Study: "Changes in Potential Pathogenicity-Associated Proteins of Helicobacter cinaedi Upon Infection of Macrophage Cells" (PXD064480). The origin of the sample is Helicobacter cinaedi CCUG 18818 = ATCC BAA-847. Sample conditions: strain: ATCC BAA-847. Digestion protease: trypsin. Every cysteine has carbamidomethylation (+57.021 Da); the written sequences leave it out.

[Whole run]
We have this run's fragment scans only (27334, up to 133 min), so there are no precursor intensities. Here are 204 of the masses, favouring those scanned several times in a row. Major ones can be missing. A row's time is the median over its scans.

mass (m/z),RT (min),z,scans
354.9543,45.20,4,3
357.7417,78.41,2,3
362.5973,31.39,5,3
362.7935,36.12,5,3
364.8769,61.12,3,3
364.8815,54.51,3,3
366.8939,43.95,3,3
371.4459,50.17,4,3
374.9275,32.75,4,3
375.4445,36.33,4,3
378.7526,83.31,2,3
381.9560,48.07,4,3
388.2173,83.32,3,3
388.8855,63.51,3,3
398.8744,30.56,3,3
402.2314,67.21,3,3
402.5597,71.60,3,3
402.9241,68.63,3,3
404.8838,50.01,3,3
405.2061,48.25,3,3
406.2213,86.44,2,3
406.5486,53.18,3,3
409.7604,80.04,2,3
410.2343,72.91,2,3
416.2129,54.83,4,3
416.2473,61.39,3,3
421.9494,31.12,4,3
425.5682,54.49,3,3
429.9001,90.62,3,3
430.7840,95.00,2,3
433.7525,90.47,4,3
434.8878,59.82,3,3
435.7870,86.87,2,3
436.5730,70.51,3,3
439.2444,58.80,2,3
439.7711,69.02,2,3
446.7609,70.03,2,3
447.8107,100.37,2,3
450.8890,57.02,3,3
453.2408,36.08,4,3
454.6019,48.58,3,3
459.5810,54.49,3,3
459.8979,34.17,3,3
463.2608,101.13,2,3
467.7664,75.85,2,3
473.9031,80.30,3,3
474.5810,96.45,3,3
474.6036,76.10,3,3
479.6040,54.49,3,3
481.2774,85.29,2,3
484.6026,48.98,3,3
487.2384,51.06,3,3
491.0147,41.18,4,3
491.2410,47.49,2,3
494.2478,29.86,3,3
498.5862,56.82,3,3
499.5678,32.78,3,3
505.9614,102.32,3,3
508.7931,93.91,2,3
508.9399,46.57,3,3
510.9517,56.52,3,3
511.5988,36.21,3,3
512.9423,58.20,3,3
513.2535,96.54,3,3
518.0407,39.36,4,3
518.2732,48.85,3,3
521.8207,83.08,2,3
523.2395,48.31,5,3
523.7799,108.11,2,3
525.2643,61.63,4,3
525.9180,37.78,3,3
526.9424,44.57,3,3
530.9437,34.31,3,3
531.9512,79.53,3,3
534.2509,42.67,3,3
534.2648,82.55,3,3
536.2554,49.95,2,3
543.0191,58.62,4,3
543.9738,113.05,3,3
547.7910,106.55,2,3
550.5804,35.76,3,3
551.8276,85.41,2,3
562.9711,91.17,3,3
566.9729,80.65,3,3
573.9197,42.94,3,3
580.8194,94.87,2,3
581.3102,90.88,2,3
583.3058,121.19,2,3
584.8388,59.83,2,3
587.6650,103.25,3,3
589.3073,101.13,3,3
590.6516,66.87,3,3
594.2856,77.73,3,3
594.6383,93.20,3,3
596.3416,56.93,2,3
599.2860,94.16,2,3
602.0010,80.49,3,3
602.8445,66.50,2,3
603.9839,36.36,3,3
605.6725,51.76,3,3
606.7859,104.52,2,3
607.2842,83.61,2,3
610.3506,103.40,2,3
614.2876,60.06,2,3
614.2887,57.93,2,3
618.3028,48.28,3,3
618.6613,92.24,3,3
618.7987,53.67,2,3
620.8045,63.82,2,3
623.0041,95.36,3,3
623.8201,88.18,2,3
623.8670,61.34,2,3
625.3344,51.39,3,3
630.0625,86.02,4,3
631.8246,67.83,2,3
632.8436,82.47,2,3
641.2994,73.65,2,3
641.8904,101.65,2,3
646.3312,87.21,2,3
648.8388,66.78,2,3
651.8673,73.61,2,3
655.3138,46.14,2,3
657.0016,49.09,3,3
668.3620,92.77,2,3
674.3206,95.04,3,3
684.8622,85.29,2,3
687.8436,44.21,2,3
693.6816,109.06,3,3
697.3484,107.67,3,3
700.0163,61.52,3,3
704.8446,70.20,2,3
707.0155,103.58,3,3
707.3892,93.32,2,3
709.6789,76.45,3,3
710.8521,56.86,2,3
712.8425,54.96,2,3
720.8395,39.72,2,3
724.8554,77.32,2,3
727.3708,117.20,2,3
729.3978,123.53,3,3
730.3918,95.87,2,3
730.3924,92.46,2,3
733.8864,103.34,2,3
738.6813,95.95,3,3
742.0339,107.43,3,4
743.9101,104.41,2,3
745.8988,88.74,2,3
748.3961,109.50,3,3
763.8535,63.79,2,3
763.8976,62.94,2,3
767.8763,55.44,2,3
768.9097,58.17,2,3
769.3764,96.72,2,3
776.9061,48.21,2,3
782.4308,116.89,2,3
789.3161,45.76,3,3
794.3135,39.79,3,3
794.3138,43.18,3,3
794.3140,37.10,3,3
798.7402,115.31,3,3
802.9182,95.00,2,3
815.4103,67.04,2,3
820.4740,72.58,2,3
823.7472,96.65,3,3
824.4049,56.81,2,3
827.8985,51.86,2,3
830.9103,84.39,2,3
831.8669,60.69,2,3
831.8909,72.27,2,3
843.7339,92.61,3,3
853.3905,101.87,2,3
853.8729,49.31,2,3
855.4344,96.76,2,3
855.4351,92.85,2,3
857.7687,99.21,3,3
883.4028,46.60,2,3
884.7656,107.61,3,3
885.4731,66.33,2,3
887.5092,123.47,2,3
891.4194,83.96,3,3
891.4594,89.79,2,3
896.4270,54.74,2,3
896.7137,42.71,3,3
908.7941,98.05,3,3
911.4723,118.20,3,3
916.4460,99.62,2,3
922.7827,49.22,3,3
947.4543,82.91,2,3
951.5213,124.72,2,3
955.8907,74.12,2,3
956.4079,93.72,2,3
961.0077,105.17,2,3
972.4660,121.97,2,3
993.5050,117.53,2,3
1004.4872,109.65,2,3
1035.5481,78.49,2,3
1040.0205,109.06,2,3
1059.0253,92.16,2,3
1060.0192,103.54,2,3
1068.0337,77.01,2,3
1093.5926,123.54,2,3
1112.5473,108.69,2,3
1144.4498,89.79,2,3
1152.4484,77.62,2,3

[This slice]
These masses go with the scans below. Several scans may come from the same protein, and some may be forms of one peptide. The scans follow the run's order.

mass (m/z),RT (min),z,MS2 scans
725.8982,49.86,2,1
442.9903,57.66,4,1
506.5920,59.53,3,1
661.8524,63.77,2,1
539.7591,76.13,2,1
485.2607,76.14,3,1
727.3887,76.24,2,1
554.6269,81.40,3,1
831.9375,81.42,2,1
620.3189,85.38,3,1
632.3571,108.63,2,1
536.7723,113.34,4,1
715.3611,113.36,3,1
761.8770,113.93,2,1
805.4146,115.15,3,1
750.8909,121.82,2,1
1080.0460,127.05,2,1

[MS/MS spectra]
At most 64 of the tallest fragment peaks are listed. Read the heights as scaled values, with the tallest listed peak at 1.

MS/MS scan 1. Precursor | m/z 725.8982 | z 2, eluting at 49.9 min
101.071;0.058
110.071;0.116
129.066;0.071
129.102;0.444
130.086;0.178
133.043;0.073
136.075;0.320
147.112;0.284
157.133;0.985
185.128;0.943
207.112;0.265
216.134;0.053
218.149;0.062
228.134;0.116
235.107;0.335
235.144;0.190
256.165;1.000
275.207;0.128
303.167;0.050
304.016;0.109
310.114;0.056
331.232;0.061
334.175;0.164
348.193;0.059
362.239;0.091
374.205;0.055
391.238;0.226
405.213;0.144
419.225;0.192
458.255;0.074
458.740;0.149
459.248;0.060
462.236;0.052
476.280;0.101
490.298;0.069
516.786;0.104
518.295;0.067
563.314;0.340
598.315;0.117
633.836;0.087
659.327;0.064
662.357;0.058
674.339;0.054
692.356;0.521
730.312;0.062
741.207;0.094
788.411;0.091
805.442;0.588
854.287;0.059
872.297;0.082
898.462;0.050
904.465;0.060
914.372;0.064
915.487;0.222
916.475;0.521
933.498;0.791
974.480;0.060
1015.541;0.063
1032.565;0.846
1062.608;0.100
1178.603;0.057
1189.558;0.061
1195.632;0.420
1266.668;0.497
Match: AIAYVQIESNSKK
Est. probability: 0.99
Labelled peaks: 101.071 imm. Q, 129.102 y1-H2O, 130.086 y1-NH3, 136.075 imm. Y, 147.112 y1, 157.133 a2, 185.128 b2, 207.112 internal-AY-CO, 216.134 internal-SK, 228.134 internal-VQ, 235.107 internal-AY, 256.165 b3, 275.207 y2, 334.175 internal-AYV, 348.193 internal-IAY, 362.239 y3, 419.225 b4, 458.740 y8-NH3 2+, 462.236 internal-AYVQ, 476.280 y4, 490.298 a5, 516.786 y9 2+, 518.295 b5, 563.314 y5, 598.315 y10 2+, 633.836 y11 2+, 674.339 y6-H2O, 692.356 y6, 788.411 y7-NH3, 805.442 y7, 915.487 y8-H2O, 916.475 y8-NH3, 933.498 y8, 1015.541 y9-NH3, 1032.565 y9, 1178.603 y10-NH3, 1195.632 y10, 1266.668 y11

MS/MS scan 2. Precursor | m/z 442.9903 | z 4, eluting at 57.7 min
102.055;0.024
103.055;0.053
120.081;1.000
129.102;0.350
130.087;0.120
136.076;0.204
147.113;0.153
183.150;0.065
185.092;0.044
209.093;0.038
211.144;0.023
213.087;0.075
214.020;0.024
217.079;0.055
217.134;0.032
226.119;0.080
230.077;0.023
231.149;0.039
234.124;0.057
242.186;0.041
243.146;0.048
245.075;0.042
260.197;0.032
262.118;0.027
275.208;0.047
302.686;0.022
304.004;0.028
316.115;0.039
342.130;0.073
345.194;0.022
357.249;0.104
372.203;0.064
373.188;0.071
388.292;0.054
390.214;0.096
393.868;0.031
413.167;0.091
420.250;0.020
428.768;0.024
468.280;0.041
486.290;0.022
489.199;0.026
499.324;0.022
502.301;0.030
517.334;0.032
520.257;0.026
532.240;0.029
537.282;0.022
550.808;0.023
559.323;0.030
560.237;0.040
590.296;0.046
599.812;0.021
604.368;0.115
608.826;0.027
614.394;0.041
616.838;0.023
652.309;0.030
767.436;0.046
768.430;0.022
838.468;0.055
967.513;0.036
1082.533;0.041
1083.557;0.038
Match: unidentified
Some peaks fit a peptide that may have been co-isolated: FPDEAYSELKK/3 at m/z 442.89, with 147.113 y1, 275.208 y2, 388.292 y3, 489.199 b4, 517.334 y4, 560.237 b5, 604.368 y5, 838.468 y7, 967.513 y8, 1082.533 y9

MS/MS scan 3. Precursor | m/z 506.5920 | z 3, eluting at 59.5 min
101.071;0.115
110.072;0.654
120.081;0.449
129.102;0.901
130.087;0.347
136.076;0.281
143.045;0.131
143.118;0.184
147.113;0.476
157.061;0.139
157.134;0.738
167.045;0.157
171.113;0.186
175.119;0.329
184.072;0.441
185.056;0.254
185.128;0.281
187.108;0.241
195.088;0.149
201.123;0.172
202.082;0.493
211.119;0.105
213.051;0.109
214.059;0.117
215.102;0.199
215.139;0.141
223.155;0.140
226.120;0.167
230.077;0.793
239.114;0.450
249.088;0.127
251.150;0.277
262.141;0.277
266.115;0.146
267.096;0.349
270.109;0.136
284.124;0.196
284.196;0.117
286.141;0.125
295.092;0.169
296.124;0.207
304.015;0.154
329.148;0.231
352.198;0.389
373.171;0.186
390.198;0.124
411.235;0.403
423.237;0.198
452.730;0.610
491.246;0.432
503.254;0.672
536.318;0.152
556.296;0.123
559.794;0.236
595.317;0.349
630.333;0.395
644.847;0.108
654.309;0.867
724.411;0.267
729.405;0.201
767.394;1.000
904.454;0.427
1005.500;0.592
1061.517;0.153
Match: NDVAITHLYTQDK
Est. probability: 0.99
Labelled peaks: 101.071 imm. Q, 110.072 imm. H, 129.102 y1-H2O, 130.087 y1-NH3, 136.076 imm. Y, 143.118 internal-VA-CO, 147.113 y1, 157.134 internal-AI-CO, 171.113 internal-VA, 185.128 internal-AI, 187.108 internal-DV-CO, 202.082 a2, 211.119 internal-TH-CO, 213.051 b2-NH3, 215.102 internal-DV, 215.139 internal-IT, 223.155 internal-HL-CO, 230.077 b2, 239.114 internal-TH, 251.150 internal-HL, 262.141 y2, 284.196 internal-VAI, 286.141 internal-DVA, 329.148 b3, 352.198 internal-ITH, 373.171 y3-NH3, 390.198 y3, 423.237 internal-AITH, 452.730 y7 2+, 491.246 y4, 503.254 y8 2+, 559.794 y9 2+, 595.317 y10 2+, 644.847 y11 2+, 654.309 y5, 767.394 y6, 904.454 y7, 1005.500 y8

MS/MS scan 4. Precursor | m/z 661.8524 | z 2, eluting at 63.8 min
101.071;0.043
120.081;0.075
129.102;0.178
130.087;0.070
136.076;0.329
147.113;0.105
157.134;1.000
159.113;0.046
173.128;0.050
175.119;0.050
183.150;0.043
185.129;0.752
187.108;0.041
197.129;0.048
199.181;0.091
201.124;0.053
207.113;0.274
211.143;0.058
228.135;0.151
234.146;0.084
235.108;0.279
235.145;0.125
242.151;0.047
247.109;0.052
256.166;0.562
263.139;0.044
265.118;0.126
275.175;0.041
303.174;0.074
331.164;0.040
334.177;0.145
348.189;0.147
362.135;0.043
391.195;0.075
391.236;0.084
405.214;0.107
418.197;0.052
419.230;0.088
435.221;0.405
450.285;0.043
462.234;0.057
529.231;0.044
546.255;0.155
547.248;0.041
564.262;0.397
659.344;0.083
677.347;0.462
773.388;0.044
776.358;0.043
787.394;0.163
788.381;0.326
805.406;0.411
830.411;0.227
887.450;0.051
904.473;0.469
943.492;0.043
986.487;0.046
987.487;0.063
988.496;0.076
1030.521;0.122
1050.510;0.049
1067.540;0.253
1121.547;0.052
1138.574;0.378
Compared with scan 1, this peptide measures about 128.09 Da lighter. Shared peaks include that scan's b2, b3, b4 and y1. Shifted by that mass: that scan's y3 to 234.146 (y2 here), y4 to 348.189 (y3 here), y5 to 435.221 (y4 here), y6 to 564.262 (y5 here), y7 to 677.347 (y6 here).
Match: AIAYVQIESNSK
Est. probability: 0.99
Labelled peaks: 101.071 imm. Q, 129.102 y1-H2O, 130.087 y1-NH3, 136.076 imm. Y, 147.113 y1, 157.134 a2, 185.129 b2, 207.113 internal-AY-CO, 228.135 internal-VQ, 234.146 y2, 235.108 internal-AY, 235.145 internal-YV-CO, 242.151 internal-QI, 256.166 b3, 263.139 internal-YV, 331.164 y3-NH3, 334.177 internal-AYV, 348.189 y3, 391.195 internal-YVQ, 391.236 a4, 418.197 y4-NH3, 419.230 b4, 435.221 y4, 462.234 internal-AYVQ, 546.255 y5-H2O, 564.262 y5, 677.347 y6, 787.394 y7-H2O, 788.381 y7-NH3, 805.406 y7, 887.450 y8-NH3, 904.473 y8, 1050.510 y9-NH3, 1067.540 y9, 1121.547 y10-NH3, 1138.574 y10
Probably co-isolated: EYSLGNLNEQR/2 at m/z 661.82, with 175.119 y1, 659.344 y5, 773.388 y6, 830.411 y7, 943.492 y8

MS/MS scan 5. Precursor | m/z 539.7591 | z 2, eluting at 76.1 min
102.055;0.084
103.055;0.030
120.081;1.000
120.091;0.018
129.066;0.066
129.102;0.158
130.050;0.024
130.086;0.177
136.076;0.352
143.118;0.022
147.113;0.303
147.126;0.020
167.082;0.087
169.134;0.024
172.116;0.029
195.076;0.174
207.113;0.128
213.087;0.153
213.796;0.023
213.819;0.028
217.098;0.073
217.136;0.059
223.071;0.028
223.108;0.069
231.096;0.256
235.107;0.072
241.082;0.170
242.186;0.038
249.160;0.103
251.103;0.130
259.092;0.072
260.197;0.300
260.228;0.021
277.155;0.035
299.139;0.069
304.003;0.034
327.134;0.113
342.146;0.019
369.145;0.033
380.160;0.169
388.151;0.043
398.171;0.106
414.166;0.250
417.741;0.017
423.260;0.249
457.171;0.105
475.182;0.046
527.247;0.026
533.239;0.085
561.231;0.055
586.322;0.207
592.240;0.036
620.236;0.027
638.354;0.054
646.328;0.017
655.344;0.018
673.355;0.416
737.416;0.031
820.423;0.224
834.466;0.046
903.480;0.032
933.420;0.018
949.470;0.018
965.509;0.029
Match: EEFSYYIK
Est. probability: 0.99
Labelled peaks: 102.055 a1, 120.081 imm. F, 129.102 y1-H2O, 130.086 y1-NH3, 136.076 imm. Y, 147.113 y1, 207.113 internal-FS-CO, 217.098 internal-FS-H2O, 223.108 internal-SY-CO, 231.096 a2, 235.107 internal-FS, 241.082 b2-H2O, 242.186 y2-H2O, 249.160 internal-YI-CO, 251.103 internal-SY, 259.092 b2, 260.197 y2, 277.155 internal-YI, 299.139 internal-YY-CO, 327.134 internal-YY, 380.160 internal-FSY-H2O, 388.151 b3-H2O, 398.171 internal-FSY, 414.166 internal-SYY, 423.260 y3, 475.182 b4-H2O, 527.247 internal-SYYI, 561.231 internal-FSYY, 586.322 y4, 655.344 y5-H2O, 673.355 y5, 820.423 y6, 949.470 y7

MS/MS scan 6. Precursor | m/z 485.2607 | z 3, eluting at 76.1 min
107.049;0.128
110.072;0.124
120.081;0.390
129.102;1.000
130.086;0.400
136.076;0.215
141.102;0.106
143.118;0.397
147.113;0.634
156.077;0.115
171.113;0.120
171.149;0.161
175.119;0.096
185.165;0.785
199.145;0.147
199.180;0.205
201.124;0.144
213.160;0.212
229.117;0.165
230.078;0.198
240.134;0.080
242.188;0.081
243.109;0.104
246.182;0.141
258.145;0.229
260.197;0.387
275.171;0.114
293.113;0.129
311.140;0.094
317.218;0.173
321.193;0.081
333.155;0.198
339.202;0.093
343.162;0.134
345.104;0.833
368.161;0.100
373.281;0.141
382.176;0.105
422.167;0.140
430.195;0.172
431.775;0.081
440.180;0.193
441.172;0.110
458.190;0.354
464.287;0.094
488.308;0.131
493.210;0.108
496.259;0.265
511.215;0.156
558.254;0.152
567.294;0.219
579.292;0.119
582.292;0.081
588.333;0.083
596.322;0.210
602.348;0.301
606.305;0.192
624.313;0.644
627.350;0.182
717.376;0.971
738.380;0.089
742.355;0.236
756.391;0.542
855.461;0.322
Match: KYFGAGIDNDIIK
Est. probability: 0.99
Labelled peaks: 120.081 imm. F, 129.102 y1-H2O, 130.086 y1-NH3, 136.076 imm. Y, 147.113 y1, 242.188 y2-H2O, 260.197 y2, 333.155 internal-FGAG, 343.162 internal-IDN, 345.104 internal-DND, 368.161 internal-YFG, 373.281 y3, 458.190 internal-IDND, 488.308 y4, 496.259 b4, 567.294 b5, 596.322 a6, 602.348 y5, 606.305 b6-H2O, 624.313 b6, 717.376 y6

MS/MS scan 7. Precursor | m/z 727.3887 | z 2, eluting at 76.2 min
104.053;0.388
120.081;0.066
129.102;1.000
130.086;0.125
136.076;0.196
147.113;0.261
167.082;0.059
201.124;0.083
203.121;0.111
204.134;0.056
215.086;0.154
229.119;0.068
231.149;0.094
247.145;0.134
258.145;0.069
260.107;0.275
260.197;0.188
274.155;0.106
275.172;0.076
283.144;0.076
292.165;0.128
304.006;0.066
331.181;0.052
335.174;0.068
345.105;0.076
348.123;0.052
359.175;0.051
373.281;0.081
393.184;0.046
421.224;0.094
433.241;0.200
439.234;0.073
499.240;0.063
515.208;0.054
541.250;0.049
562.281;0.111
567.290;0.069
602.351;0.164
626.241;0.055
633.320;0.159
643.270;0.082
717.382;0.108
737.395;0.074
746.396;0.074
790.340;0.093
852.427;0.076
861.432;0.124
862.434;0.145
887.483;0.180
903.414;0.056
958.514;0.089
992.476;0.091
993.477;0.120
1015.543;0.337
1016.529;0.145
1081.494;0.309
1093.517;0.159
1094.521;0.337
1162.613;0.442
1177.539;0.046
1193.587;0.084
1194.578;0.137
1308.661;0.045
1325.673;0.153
The same neutral mass as scan 6, at another charge and at about the same time. The peaks in common include scan 6's b5, y1, y2, y3, y5 and y6.
Match: KYFGAGIDNDIIK
Est. probability: 0.99
Labelled peaks: 120.081 imm. F, 129.102 y1-H2O, 130.086 y1-NH3, 136.076 imm. Y, 147.113 y1, 201.124 internal-ID-CO, 229.119 internal-ID, 260.197 y2, 274.155 b2-H2O, 292.165 b2, 345.105 internal-DND, 373.281 y3, 421.224 b3-H2O, 439.234 b3, 541.250 b10 2+, 567.290 b5, 602.351 y5, 717.382 y6, 737.395 b7, 852.427 b8, 887.483 y8, 958.514 y9, 1015.543 y10, 1081.494 b10, 1162.613 y11, 1194.578 b11, 1325.673 y12
Probably co-isolated: GAMVTMDIAESAQK/2 at m/z 726.35, with 260.107 b3, 275.172 y2, 359.175 b4, 433.241 y4, 562.281 y5, 633.320 y6, 861.432 y8, 992.476 y9, 1093.517 y10

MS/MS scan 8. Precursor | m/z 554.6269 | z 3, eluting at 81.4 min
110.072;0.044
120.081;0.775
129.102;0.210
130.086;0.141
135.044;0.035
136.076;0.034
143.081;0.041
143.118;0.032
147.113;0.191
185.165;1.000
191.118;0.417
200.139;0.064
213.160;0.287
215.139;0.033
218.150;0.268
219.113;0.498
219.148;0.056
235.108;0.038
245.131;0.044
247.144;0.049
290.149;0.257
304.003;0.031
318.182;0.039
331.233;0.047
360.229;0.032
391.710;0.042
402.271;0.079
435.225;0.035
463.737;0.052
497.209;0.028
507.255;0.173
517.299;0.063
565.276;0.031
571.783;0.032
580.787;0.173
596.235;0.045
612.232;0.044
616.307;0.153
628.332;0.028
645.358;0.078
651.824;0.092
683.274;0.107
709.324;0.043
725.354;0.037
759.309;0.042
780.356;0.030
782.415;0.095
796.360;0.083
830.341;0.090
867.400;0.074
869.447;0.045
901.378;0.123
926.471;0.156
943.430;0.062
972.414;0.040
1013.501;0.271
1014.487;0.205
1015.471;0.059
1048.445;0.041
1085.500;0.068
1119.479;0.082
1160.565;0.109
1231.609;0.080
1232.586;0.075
Match: LVFAAFSGSHQDAIAK
Est. probability: 0.99
Labelled peaks: 110.072 imm. H, 120.081 imm. F, 129.102 y1-H2O, 130.086 y1-NH3, 143.081 internal-AA, 147.113 y1, 185.165 a2, 191.118 internal-FA-CO, 200.139 y2-H2O, 213.160 b2, 218.150 y2, 219.113 internal-FA, 219.148 internal-VF-CO, 235.108 internal-FS, 247.144 internal-VF, 290.149 internal-FAA, 318.182 internal-VFA, 331.233 y3, 360.229 b3, 391.710 y7 2+, 402.271 y4, 435.225 y8 2+, 463.737 y9 2+, 507.255 y10 2+, 517.299 y5, 571.783 y11-H2O 2+, 580.787 y11 2+, 616.307 y12 2+, 628.332 y6-NH3, 645.358 y6, 651.824 y13 2+, 725.354 y14 2+, 782.415 y7, 869.447 y8, 926.471 y9, 1013.501 y10, 1160.565 y11, 1231.609 y12

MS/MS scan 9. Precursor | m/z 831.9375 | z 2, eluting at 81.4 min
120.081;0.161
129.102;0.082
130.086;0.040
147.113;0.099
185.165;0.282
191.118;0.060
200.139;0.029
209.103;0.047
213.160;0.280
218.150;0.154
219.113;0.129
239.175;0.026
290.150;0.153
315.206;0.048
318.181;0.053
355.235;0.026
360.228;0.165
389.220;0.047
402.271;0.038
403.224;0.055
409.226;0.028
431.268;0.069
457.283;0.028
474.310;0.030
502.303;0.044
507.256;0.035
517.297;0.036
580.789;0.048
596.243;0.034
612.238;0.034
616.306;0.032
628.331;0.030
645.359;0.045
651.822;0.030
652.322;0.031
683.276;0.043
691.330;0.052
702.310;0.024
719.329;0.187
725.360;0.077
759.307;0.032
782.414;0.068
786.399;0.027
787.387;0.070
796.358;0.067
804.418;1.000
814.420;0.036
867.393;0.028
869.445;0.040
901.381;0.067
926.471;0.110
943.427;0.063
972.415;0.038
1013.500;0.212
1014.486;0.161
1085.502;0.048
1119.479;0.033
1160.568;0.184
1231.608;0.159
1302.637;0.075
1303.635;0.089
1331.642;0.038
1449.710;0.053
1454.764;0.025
Match: LVFAAFSGSHQDAIAK at M+1
Est. probability: 0.99
Labelled peaks: 120.081 imm. F, 129.102 y1-H2O, 130.086 y1-NH3, 147.113 y1, 185.165 a2, 191.118 internal-FA-CO, 200.139 y2-H2O, 213.160 b2, 218.150 y2, 219.113 internal-FA, 290.150 internal-FAA, 318.181 internal-VFA, 360.228 b3, 389.220 internal-VFAA, 402.271 y4, 431.268 b4, 474.310 a5, 502.303 b5, 507.256 y10 2+, 517.297 y5, 580.789 y11 2+, 616.306 y12 2+, 628.331 y6-NH3, 645.359 y6, 651.822 y13 2+, 652.322 y13 2+ isotope, 725.360 y14 2+, 782.414 y7, 869.445 y8, 926.471 y9, 1013.500 y10, 1160.568 y11, 1231.608 y12, 1302.637 y13, 1303.635 a13, 1331.642 b13, 1449.710 y14

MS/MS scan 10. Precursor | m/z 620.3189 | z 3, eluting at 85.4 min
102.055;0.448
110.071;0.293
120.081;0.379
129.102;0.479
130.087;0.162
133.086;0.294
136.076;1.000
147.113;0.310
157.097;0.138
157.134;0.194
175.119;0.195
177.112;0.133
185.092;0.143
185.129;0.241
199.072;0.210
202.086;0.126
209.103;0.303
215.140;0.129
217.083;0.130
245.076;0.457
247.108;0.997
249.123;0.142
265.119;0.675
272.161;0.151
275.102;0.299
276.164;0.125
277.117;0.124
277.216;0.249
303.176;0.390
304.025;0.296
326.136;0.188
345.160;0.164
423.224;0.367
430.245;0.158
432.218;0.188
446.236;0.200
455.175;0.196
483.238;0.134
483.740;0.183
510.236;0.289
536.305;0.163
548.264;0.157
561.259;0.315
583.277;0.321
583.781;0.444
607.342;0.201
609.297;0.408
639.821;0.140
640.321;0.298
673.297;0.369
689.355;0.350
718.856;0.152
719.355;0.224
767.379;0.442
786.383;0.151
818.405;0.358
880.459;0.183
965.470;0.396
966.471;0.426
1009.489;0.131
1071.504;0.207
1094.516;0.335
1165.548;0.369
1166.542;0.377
Match: AHKELSPSEICAIFEK
Est. probability: 0.99
Labelled peaks: 102.055 imm. E, 110.071 imm. H, 120.081 imm. F, 129.102 y1-H2O, 130.087 y1-NH3, 147.113 y1, 209.103 b2, 423.224 y3, 432.218 y7-NH3 2+, 536.305 y4, 607.342 y5, 718.856 b13 2+, 719.355 b13 2+ isotope, 767.379 y6, 880.459 y7, 1009.489 y8
Probably co-isolated: EYESALAEFEKEEQR/3 at m/z 619.96, with 175.119 y1, 303.176 y2, 561.259 y4, 689.355 y5, 818.405 y6, 965.470 y7, 1094.516 y8, 1165.548 y9

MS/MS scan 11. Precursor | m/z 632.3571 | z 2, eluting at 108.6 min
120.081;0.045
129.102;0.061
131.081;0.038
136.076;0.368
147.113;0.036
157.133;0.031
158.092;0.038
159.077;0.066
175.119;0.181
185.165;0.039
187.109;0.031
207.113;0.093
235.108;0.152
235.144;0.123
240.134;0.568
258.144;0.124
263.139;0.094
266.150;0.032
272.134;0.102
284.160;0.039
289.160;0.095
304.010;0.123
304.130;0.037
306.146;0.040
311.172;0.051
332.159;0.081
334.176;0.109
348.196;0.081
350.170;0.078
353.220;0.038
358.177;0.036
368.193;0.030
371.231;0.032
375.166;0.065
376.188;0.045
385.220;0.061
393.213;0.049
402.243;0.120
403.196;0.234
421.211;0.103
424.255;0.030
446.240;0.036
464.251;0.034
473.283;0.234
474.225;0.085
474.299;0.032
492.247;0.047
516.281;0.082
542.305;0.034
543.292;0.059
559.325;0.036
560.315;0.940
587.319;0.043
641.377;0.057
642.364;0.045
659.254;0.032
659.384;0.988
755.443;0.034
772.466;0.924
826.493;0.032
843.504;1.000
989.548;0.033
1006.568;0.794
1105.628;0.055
Match: ASVYALVSALNR
Est. probability: 0.99
Labelled peaks: 131.081 a2, 136.076 imm. Y, 158.092 y1-NH3, 159.077 b2, 175.119 y1, 187.109 internal-SV, 207.113 internal-YA-CO, 235.108 internal-YA, 235.144 internal-VY-CO, 240.134 b3-H2O, 258.144 b3, 263.139 internal-VY, 272.134 y2-NH3, 289.160 y2, 332.159 internal-SVY-H2O, 334.176 internal-VYA, 350.170 internal-SVY, 371.231 internal-ALVS, 385.220 y3-NH3, 393.213 a4, 402.243 y3, 403.196 b4-H2O, 421.211 b4, 464.251 a5, 473.283 y4, 492.247 b5, 542.305 y5-H2O, 543.292 y5-NH3, 560.315 y5, 587.319 b6-H2O, 641.377 y6-H2O, 659.384 y6, 755.443 y7-NH3, 772.466 y7, 843.504 y8, 989.548 y9-NH3, 1006.568 y9, 1105.628 y10

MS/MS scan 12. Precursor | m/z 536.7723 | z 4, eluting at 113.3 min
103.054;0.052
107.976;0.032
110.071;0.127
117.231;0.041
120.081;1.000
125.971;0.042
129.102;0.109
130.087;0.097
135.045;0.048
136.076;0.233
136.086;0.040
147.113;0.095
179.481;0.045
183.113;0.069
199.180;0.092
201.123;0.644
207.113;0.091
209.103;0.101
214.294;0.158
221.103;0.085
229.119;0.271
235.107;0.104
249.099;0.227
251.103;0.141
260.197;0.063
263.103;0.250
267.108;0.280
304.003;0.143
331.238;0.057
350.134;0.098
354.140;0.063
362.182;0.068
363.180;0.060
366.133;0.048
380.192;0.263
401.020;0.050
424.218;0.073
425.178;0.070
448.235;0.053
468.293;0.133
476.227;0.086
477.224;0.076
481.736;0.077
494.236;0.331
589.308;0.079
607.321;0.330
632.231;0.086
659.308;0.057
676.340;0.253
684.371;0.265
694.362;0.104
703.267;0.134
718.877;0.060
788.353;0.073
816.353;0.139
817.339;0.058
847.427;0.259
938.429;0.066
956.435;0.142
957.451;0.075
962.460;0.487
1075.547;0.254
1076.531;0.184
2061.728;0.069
Match: EHLNLSFDILDYSEHALK
Est. probability: 0.99
Labelled peaks: 110.071 imm. H, 120.081 imm. F, 129.102 y1-H2O, 130.087 y1-NH3, 136.076 imm. Y, 147.113 y1, 183.113 internal-LS-H2O, 201.123 internal-LS, 207.113 internal-SF-CO, 209.103 internal-HA, 229.119 internal-DI, 235.107 internal-SF, 249.099 b2-H2O, 251.103 internal-YS, 260.197 y2, 263.103 internal-FD, 267.108 b2, 331.238 y3, 350.134 internal-SFD, 354.140 internal-SEH, 362.182 b3-H2O, 366.133 internal-DYS, 380.192 b3, 424.218 y7 2+, 425.178 internal-SEHA, 468.293 y4, 476.227 b4-H2O, 481.736 y8 2+, 494.236 b4, 589.308 b5-H2O, 607.321 b5, 676.340 b6-H2O, 684.371 y6, 694.362 b6, 847.427 y7, 938.429 b8-H2O, 956.435 b8, 962.460 y8, 1075.547 y9

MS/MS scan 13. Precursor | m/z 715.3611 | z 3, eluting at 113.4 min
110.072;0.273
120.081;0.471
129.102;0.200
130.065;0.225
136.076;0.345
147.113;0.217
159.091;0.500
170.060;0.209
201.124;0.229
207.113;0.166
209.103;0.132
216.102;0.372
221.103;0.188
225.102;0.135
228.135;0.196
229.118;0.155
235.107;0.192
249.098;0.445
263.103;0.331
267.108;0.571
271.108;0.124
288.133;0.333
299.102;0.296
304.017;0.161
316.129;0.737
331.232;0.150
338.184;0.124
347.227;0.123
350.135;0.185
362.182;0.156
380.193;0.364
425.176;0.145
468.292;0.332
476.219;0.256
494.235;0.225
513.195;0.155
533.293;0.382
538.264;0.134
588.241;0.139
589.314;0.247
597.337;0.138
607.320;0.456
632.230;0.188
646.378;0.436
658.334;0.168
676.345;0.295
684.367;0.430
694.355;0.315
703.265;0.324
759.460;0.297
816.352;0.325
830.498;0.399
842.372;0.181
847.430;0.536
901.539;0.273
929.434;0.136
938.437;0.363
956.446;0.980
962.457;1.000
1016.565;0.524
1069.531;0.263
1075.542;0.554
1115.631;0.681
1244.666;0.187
The same neutral mass as scan 12, at another charge and at about the same time. Shared peaks include that scan's b8, y1, y3, y4, y6, y7, y8 and y9.
Match: EHLNLSFDILDYSEHALK
Est. probability: 0.99
Labelled peaks: 110.072 imm. H, 120.081 imm. F, 129.102 y1-H2O, 136.076 imm. Y, 147.113 y1, 201.124 internal-LS, 207.113 internal-SF-CO, 209.103 internal-HA, 228.135 internal-LN, 229.118 internal-DI, 235.107 internal-SF, 249.098 b2-H2O, 263.103 internal-FD, 267.108 b2, 331.232 y3, 350.135 internal-SFD, 362.182 b3-H2O, 380.193 b3, 425.176 internal-SEHA, 468.292 y4, 494.235 b4, 589.314 b5-H2O, 597.337 y5, 607.320 b5, 676.345 b6-H2O, 684.367 y6, 694.355 b6, 847.430 y7, 938.437 b8-H2O, 956.446 b8, 962.457 y8, 1069.531 b9, 1075.542 y9

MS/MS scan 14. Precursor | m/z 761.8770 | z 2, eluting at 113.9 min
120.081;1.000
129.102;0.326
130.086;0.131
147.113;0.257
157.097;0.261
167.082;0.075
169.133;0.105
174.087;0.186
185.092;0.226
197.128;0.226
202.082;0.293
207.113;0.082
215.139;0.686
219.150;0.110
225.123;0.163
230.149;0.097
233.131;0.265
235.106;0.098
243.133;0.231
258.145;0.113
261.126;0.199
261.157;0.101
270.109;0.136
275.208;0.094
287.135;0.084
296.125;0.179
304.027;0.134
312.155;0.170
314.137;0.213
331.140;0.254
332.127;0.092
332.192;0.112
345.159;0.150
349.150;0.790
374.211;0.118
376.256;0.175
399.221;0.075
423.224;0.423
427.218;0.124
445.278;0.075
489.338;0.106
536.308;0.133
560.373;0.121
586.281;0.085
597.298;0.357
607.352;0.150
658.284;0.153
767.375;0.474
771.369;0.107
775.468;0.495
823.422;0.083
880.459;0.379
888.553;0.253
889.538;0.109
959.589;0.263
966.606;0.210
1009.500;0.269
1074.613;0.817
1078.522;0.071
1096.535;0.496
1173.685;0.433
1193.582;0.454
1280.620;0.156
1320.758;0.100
Relative to scan 10, this peptide measures about 336.20 Da lighter. Recurring here: scan 10's y1, y3, y4, y6, y7 and y8.
Match: ELSPSEICAIFEK
Est. probability: 0.99
Labelled peaks: 120.081 imm. F, 129.102 y1-H2O, 130.086 y1-NH3, 147.113 y1, 157.097 internal-SP-CO, 167.082 internal-SP-H2O, 185.092 internal-SP, 215.139 a2, 225.123 b2-H2O, 243.133 b2, 258.145 y2-H2O, 261.157 internal-IF, 296.125 internal-PSE-H2O, 312.155 b3-H2O, 314.137 internal-PSE, 345.159 internal-ICA, 399.221 a4, 423.224 y3, 427.218 b4, 536.308 y4, 597.298 y10 2+, 658.284 internal-PSEICA, 767.375 y6, 880.459 y7, 1009.500 y8, 1078.522 y9-H2O, 1096.535 y9, 1193.582 y10, 1280.620 y11

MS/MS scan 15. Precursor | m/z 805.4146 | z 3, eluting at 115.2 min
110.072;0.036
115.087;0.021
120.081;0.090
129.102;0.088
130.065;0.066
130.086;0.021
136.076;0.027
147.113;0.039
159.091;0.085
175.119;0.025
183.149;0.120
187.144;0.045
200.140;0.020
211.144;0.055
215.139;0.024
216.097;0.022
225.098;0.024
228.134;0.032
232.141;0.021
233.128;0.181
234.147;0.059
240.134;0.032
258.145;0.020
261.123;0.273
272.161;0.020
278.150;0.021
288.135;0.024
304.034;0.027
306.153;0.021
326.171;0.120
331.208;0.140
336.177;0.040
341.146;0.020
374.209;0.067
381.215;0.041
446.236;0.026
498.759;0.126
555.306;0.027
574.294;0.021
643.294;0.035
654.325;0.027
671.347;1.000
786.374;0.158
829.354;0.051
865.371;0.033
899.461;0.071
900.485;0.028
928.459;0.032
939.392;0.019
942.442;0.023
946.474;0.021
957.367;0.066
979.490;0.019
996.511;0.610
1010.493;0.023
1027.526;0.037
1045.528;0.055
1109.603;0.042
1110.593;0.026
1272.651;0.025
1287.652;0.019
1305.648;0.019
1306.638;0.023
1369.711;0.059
Match: EKNLSTWSVPYLPLDPQDVGR
Est. probability: 0.99
Labelled peaks: 136.076 imm. Y, 159.091 imm. W, 175.119 y1, 183.149 internal-LP-CO, 200.140 internal-NL-CO, 211.144 internal-LP, 228.134 internal-NL, 232.141 y2, 233.128 internal-PY-CO, 240.134 b2-H2O, 258.145 b2, 261.123 internal-PY, 288.135 internal-TW, 326.171 internal-PLD, 331.208 y3, 336.177 y6 2+, 341.146 internal-DPQ, 374.209 internal-PYL, 446.236 y4, 498.759 y9 2+, 555.306 y10 2+, 574.294 y5, 654.325 y6-NH3, 671.347 y6, 786.374 y7, 899.461 y8, 928.459 b8-H2O, 979.490 y9-NH3, 996.511 y9, 1027.526 b9-H2O, 1045.528 b9, 1109.603 y10, 1272.651 y11, 1305.648 b11, 1369.711 y12

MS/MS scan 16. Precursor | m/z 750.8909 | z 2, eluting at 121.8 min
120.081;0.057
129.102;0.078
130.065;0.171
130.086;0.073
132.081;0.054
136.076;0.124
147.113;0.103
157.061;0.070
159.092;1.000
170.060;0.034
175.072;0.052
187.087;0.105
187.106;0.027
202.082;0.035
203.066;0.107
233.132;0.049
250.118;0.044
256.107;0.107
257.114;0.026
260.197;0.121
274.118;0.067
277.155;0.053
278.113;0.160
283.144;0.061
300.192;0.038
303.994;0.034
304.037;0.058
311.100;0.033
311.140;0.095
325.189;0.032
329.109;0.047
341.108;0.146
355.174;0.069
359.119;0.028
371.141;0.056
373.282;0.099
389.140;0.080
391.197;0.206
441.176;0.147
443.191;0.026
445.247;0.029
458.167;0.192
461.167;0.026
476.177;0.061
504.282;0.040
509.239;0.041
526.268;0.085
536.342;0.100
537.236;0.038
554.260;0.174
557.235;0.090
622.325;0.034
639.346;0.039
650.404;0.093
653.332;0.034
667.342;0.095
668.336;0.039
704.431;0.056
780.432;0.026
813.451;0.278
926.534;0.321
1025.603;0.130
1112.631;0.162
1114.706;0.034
Match: SDWSVIYNYLLK
Est. probability: 0.99
Labelled peaks: 129.102 y1-H2O, 130.086 y1-NH3, 136.076 imm. Y, 147.113 y1, 159.092 imm. W, 175.072 a2, 187.106 internal-SV, 203.066 b2, 250.118 internal-YN-CO, 256.107 internal-WS-H2O, 260.197 y2, 274.118 internal-WS, 277.155 internal-IY, 278.113 internal-YN, 300.192 internal-SVI, 373.282 y3, 391.197 internal-IYN, 441.176 internal-YNY, 458.167 b4-H2O, 476.177 b4, 504.282 internal-NYLL, 536.342 y4, 554.260 internal-IYNY, 557.235 b5-H2O, 813.451 y6, 926.534 y7, 1025.603 y8, 1112.631 y9

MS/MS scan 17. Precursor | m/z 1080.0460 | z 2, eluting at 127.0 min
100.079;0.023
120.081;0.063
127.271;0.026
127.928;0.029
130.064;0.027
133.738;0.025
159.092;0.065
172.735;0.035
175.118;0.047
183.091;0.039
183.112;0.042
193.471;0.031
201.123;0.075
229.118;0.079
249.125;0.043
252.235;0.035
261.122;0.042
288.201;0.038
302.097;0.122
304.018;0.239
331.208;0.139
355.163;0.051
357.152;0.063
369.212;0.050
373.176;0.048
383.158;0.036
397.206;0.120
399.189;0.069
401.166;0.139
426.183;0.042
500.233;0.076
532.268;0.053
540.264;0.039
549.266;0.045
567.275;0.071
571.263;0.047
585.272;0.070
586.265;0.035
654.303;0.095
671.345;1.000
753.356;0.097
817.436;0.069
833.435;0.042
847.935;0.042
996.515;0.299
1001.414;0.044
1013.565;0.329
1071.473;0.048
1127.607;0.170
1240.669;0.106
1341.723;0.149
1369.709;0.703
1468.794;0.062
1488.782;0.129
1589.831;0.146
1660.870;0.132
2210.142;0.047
Match: N[+0.9840]LSTWSVPYLPLDPQDVGR at M+1
Est. probability: 0.75
Labelled peaks: 159.092 imm. W, 175.118 y1, 201.123 a2, 229.118 b2, 261.122 internal-PY, 331.208 y3, 399.189 b4-H2O, 585.272 b5-H2O, 671.345 y6, 996.515 y9, 1369.709 y12, 1468.794 y13

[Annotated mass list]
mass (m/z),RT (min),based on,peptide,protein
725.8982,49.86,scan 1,AIAYVQIESNSKK,leuA
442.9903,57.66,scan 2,unknown,-
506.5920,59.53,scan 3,NDVAITHLYTQDK,Gfo/Idh/MocA-like oxidoreductase N-terminal domain-containing protein (A0ABN0BAC5)
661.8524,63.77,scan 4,AIAYVQIESNSK,leuA
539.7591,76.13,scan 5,EEFSYYIK,leuA
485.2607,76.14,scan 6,KYFGAGIDNDIIK,leuA
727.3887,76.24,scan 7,KYFGAGIDNDIIK,leuA
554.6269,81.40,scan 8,LVFAAFSGSHQDAIAK,leuA
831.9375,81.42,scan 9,LVFAAFSGSHQDAIAK at M+1,leuA
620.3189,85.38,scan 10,AHKELSPSEICAIFEK,leuA
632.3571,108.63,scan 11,ASVYALVSALNR,leuA
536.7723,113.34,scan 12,EHLNLSFDILDYSEHALK,leuA
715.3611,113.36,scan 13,EHLNLSFDILDYSEHALK,leuA
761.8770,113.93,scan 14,ELSPSEICAIFEK,leuA
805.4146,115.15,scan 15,EKNLSTWSVPYLPLDPQDVGR,leuA
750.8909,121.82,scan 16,SDWSVIYNYLLK,Gfo/Idh/MocA-like oxidoreductase N-terminal domain-containing protein (A0ABN0BAC5)
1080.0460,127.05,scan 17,N[+0.9840]LSTWSVPYLPLDPQDVGR at M+1 (uncertain),"leuA, if the peptide is right"

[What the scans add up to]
- Scans 1, 4, 5, 6, 7, 8, 9, 10, 11, 12, 13, 14 and 15: 10 peptides of 2-isopropylmalate synthase (leuA, A0AAI8MPV0). These scans cover residues 333-348, 355-375, 411-418, 424-439, 493-510 and 517-553 of its 560 residues. Scan 17 may belong here too.
- Scans 3 and 16: 2 peptides of Gfo/Idh/MocA-like oxidoreductase N-terminal domain-containing protein (HCCG_01086, A0ABN0BAC5). These scans cover residues 36-47 and 57-69 of its 358 residues.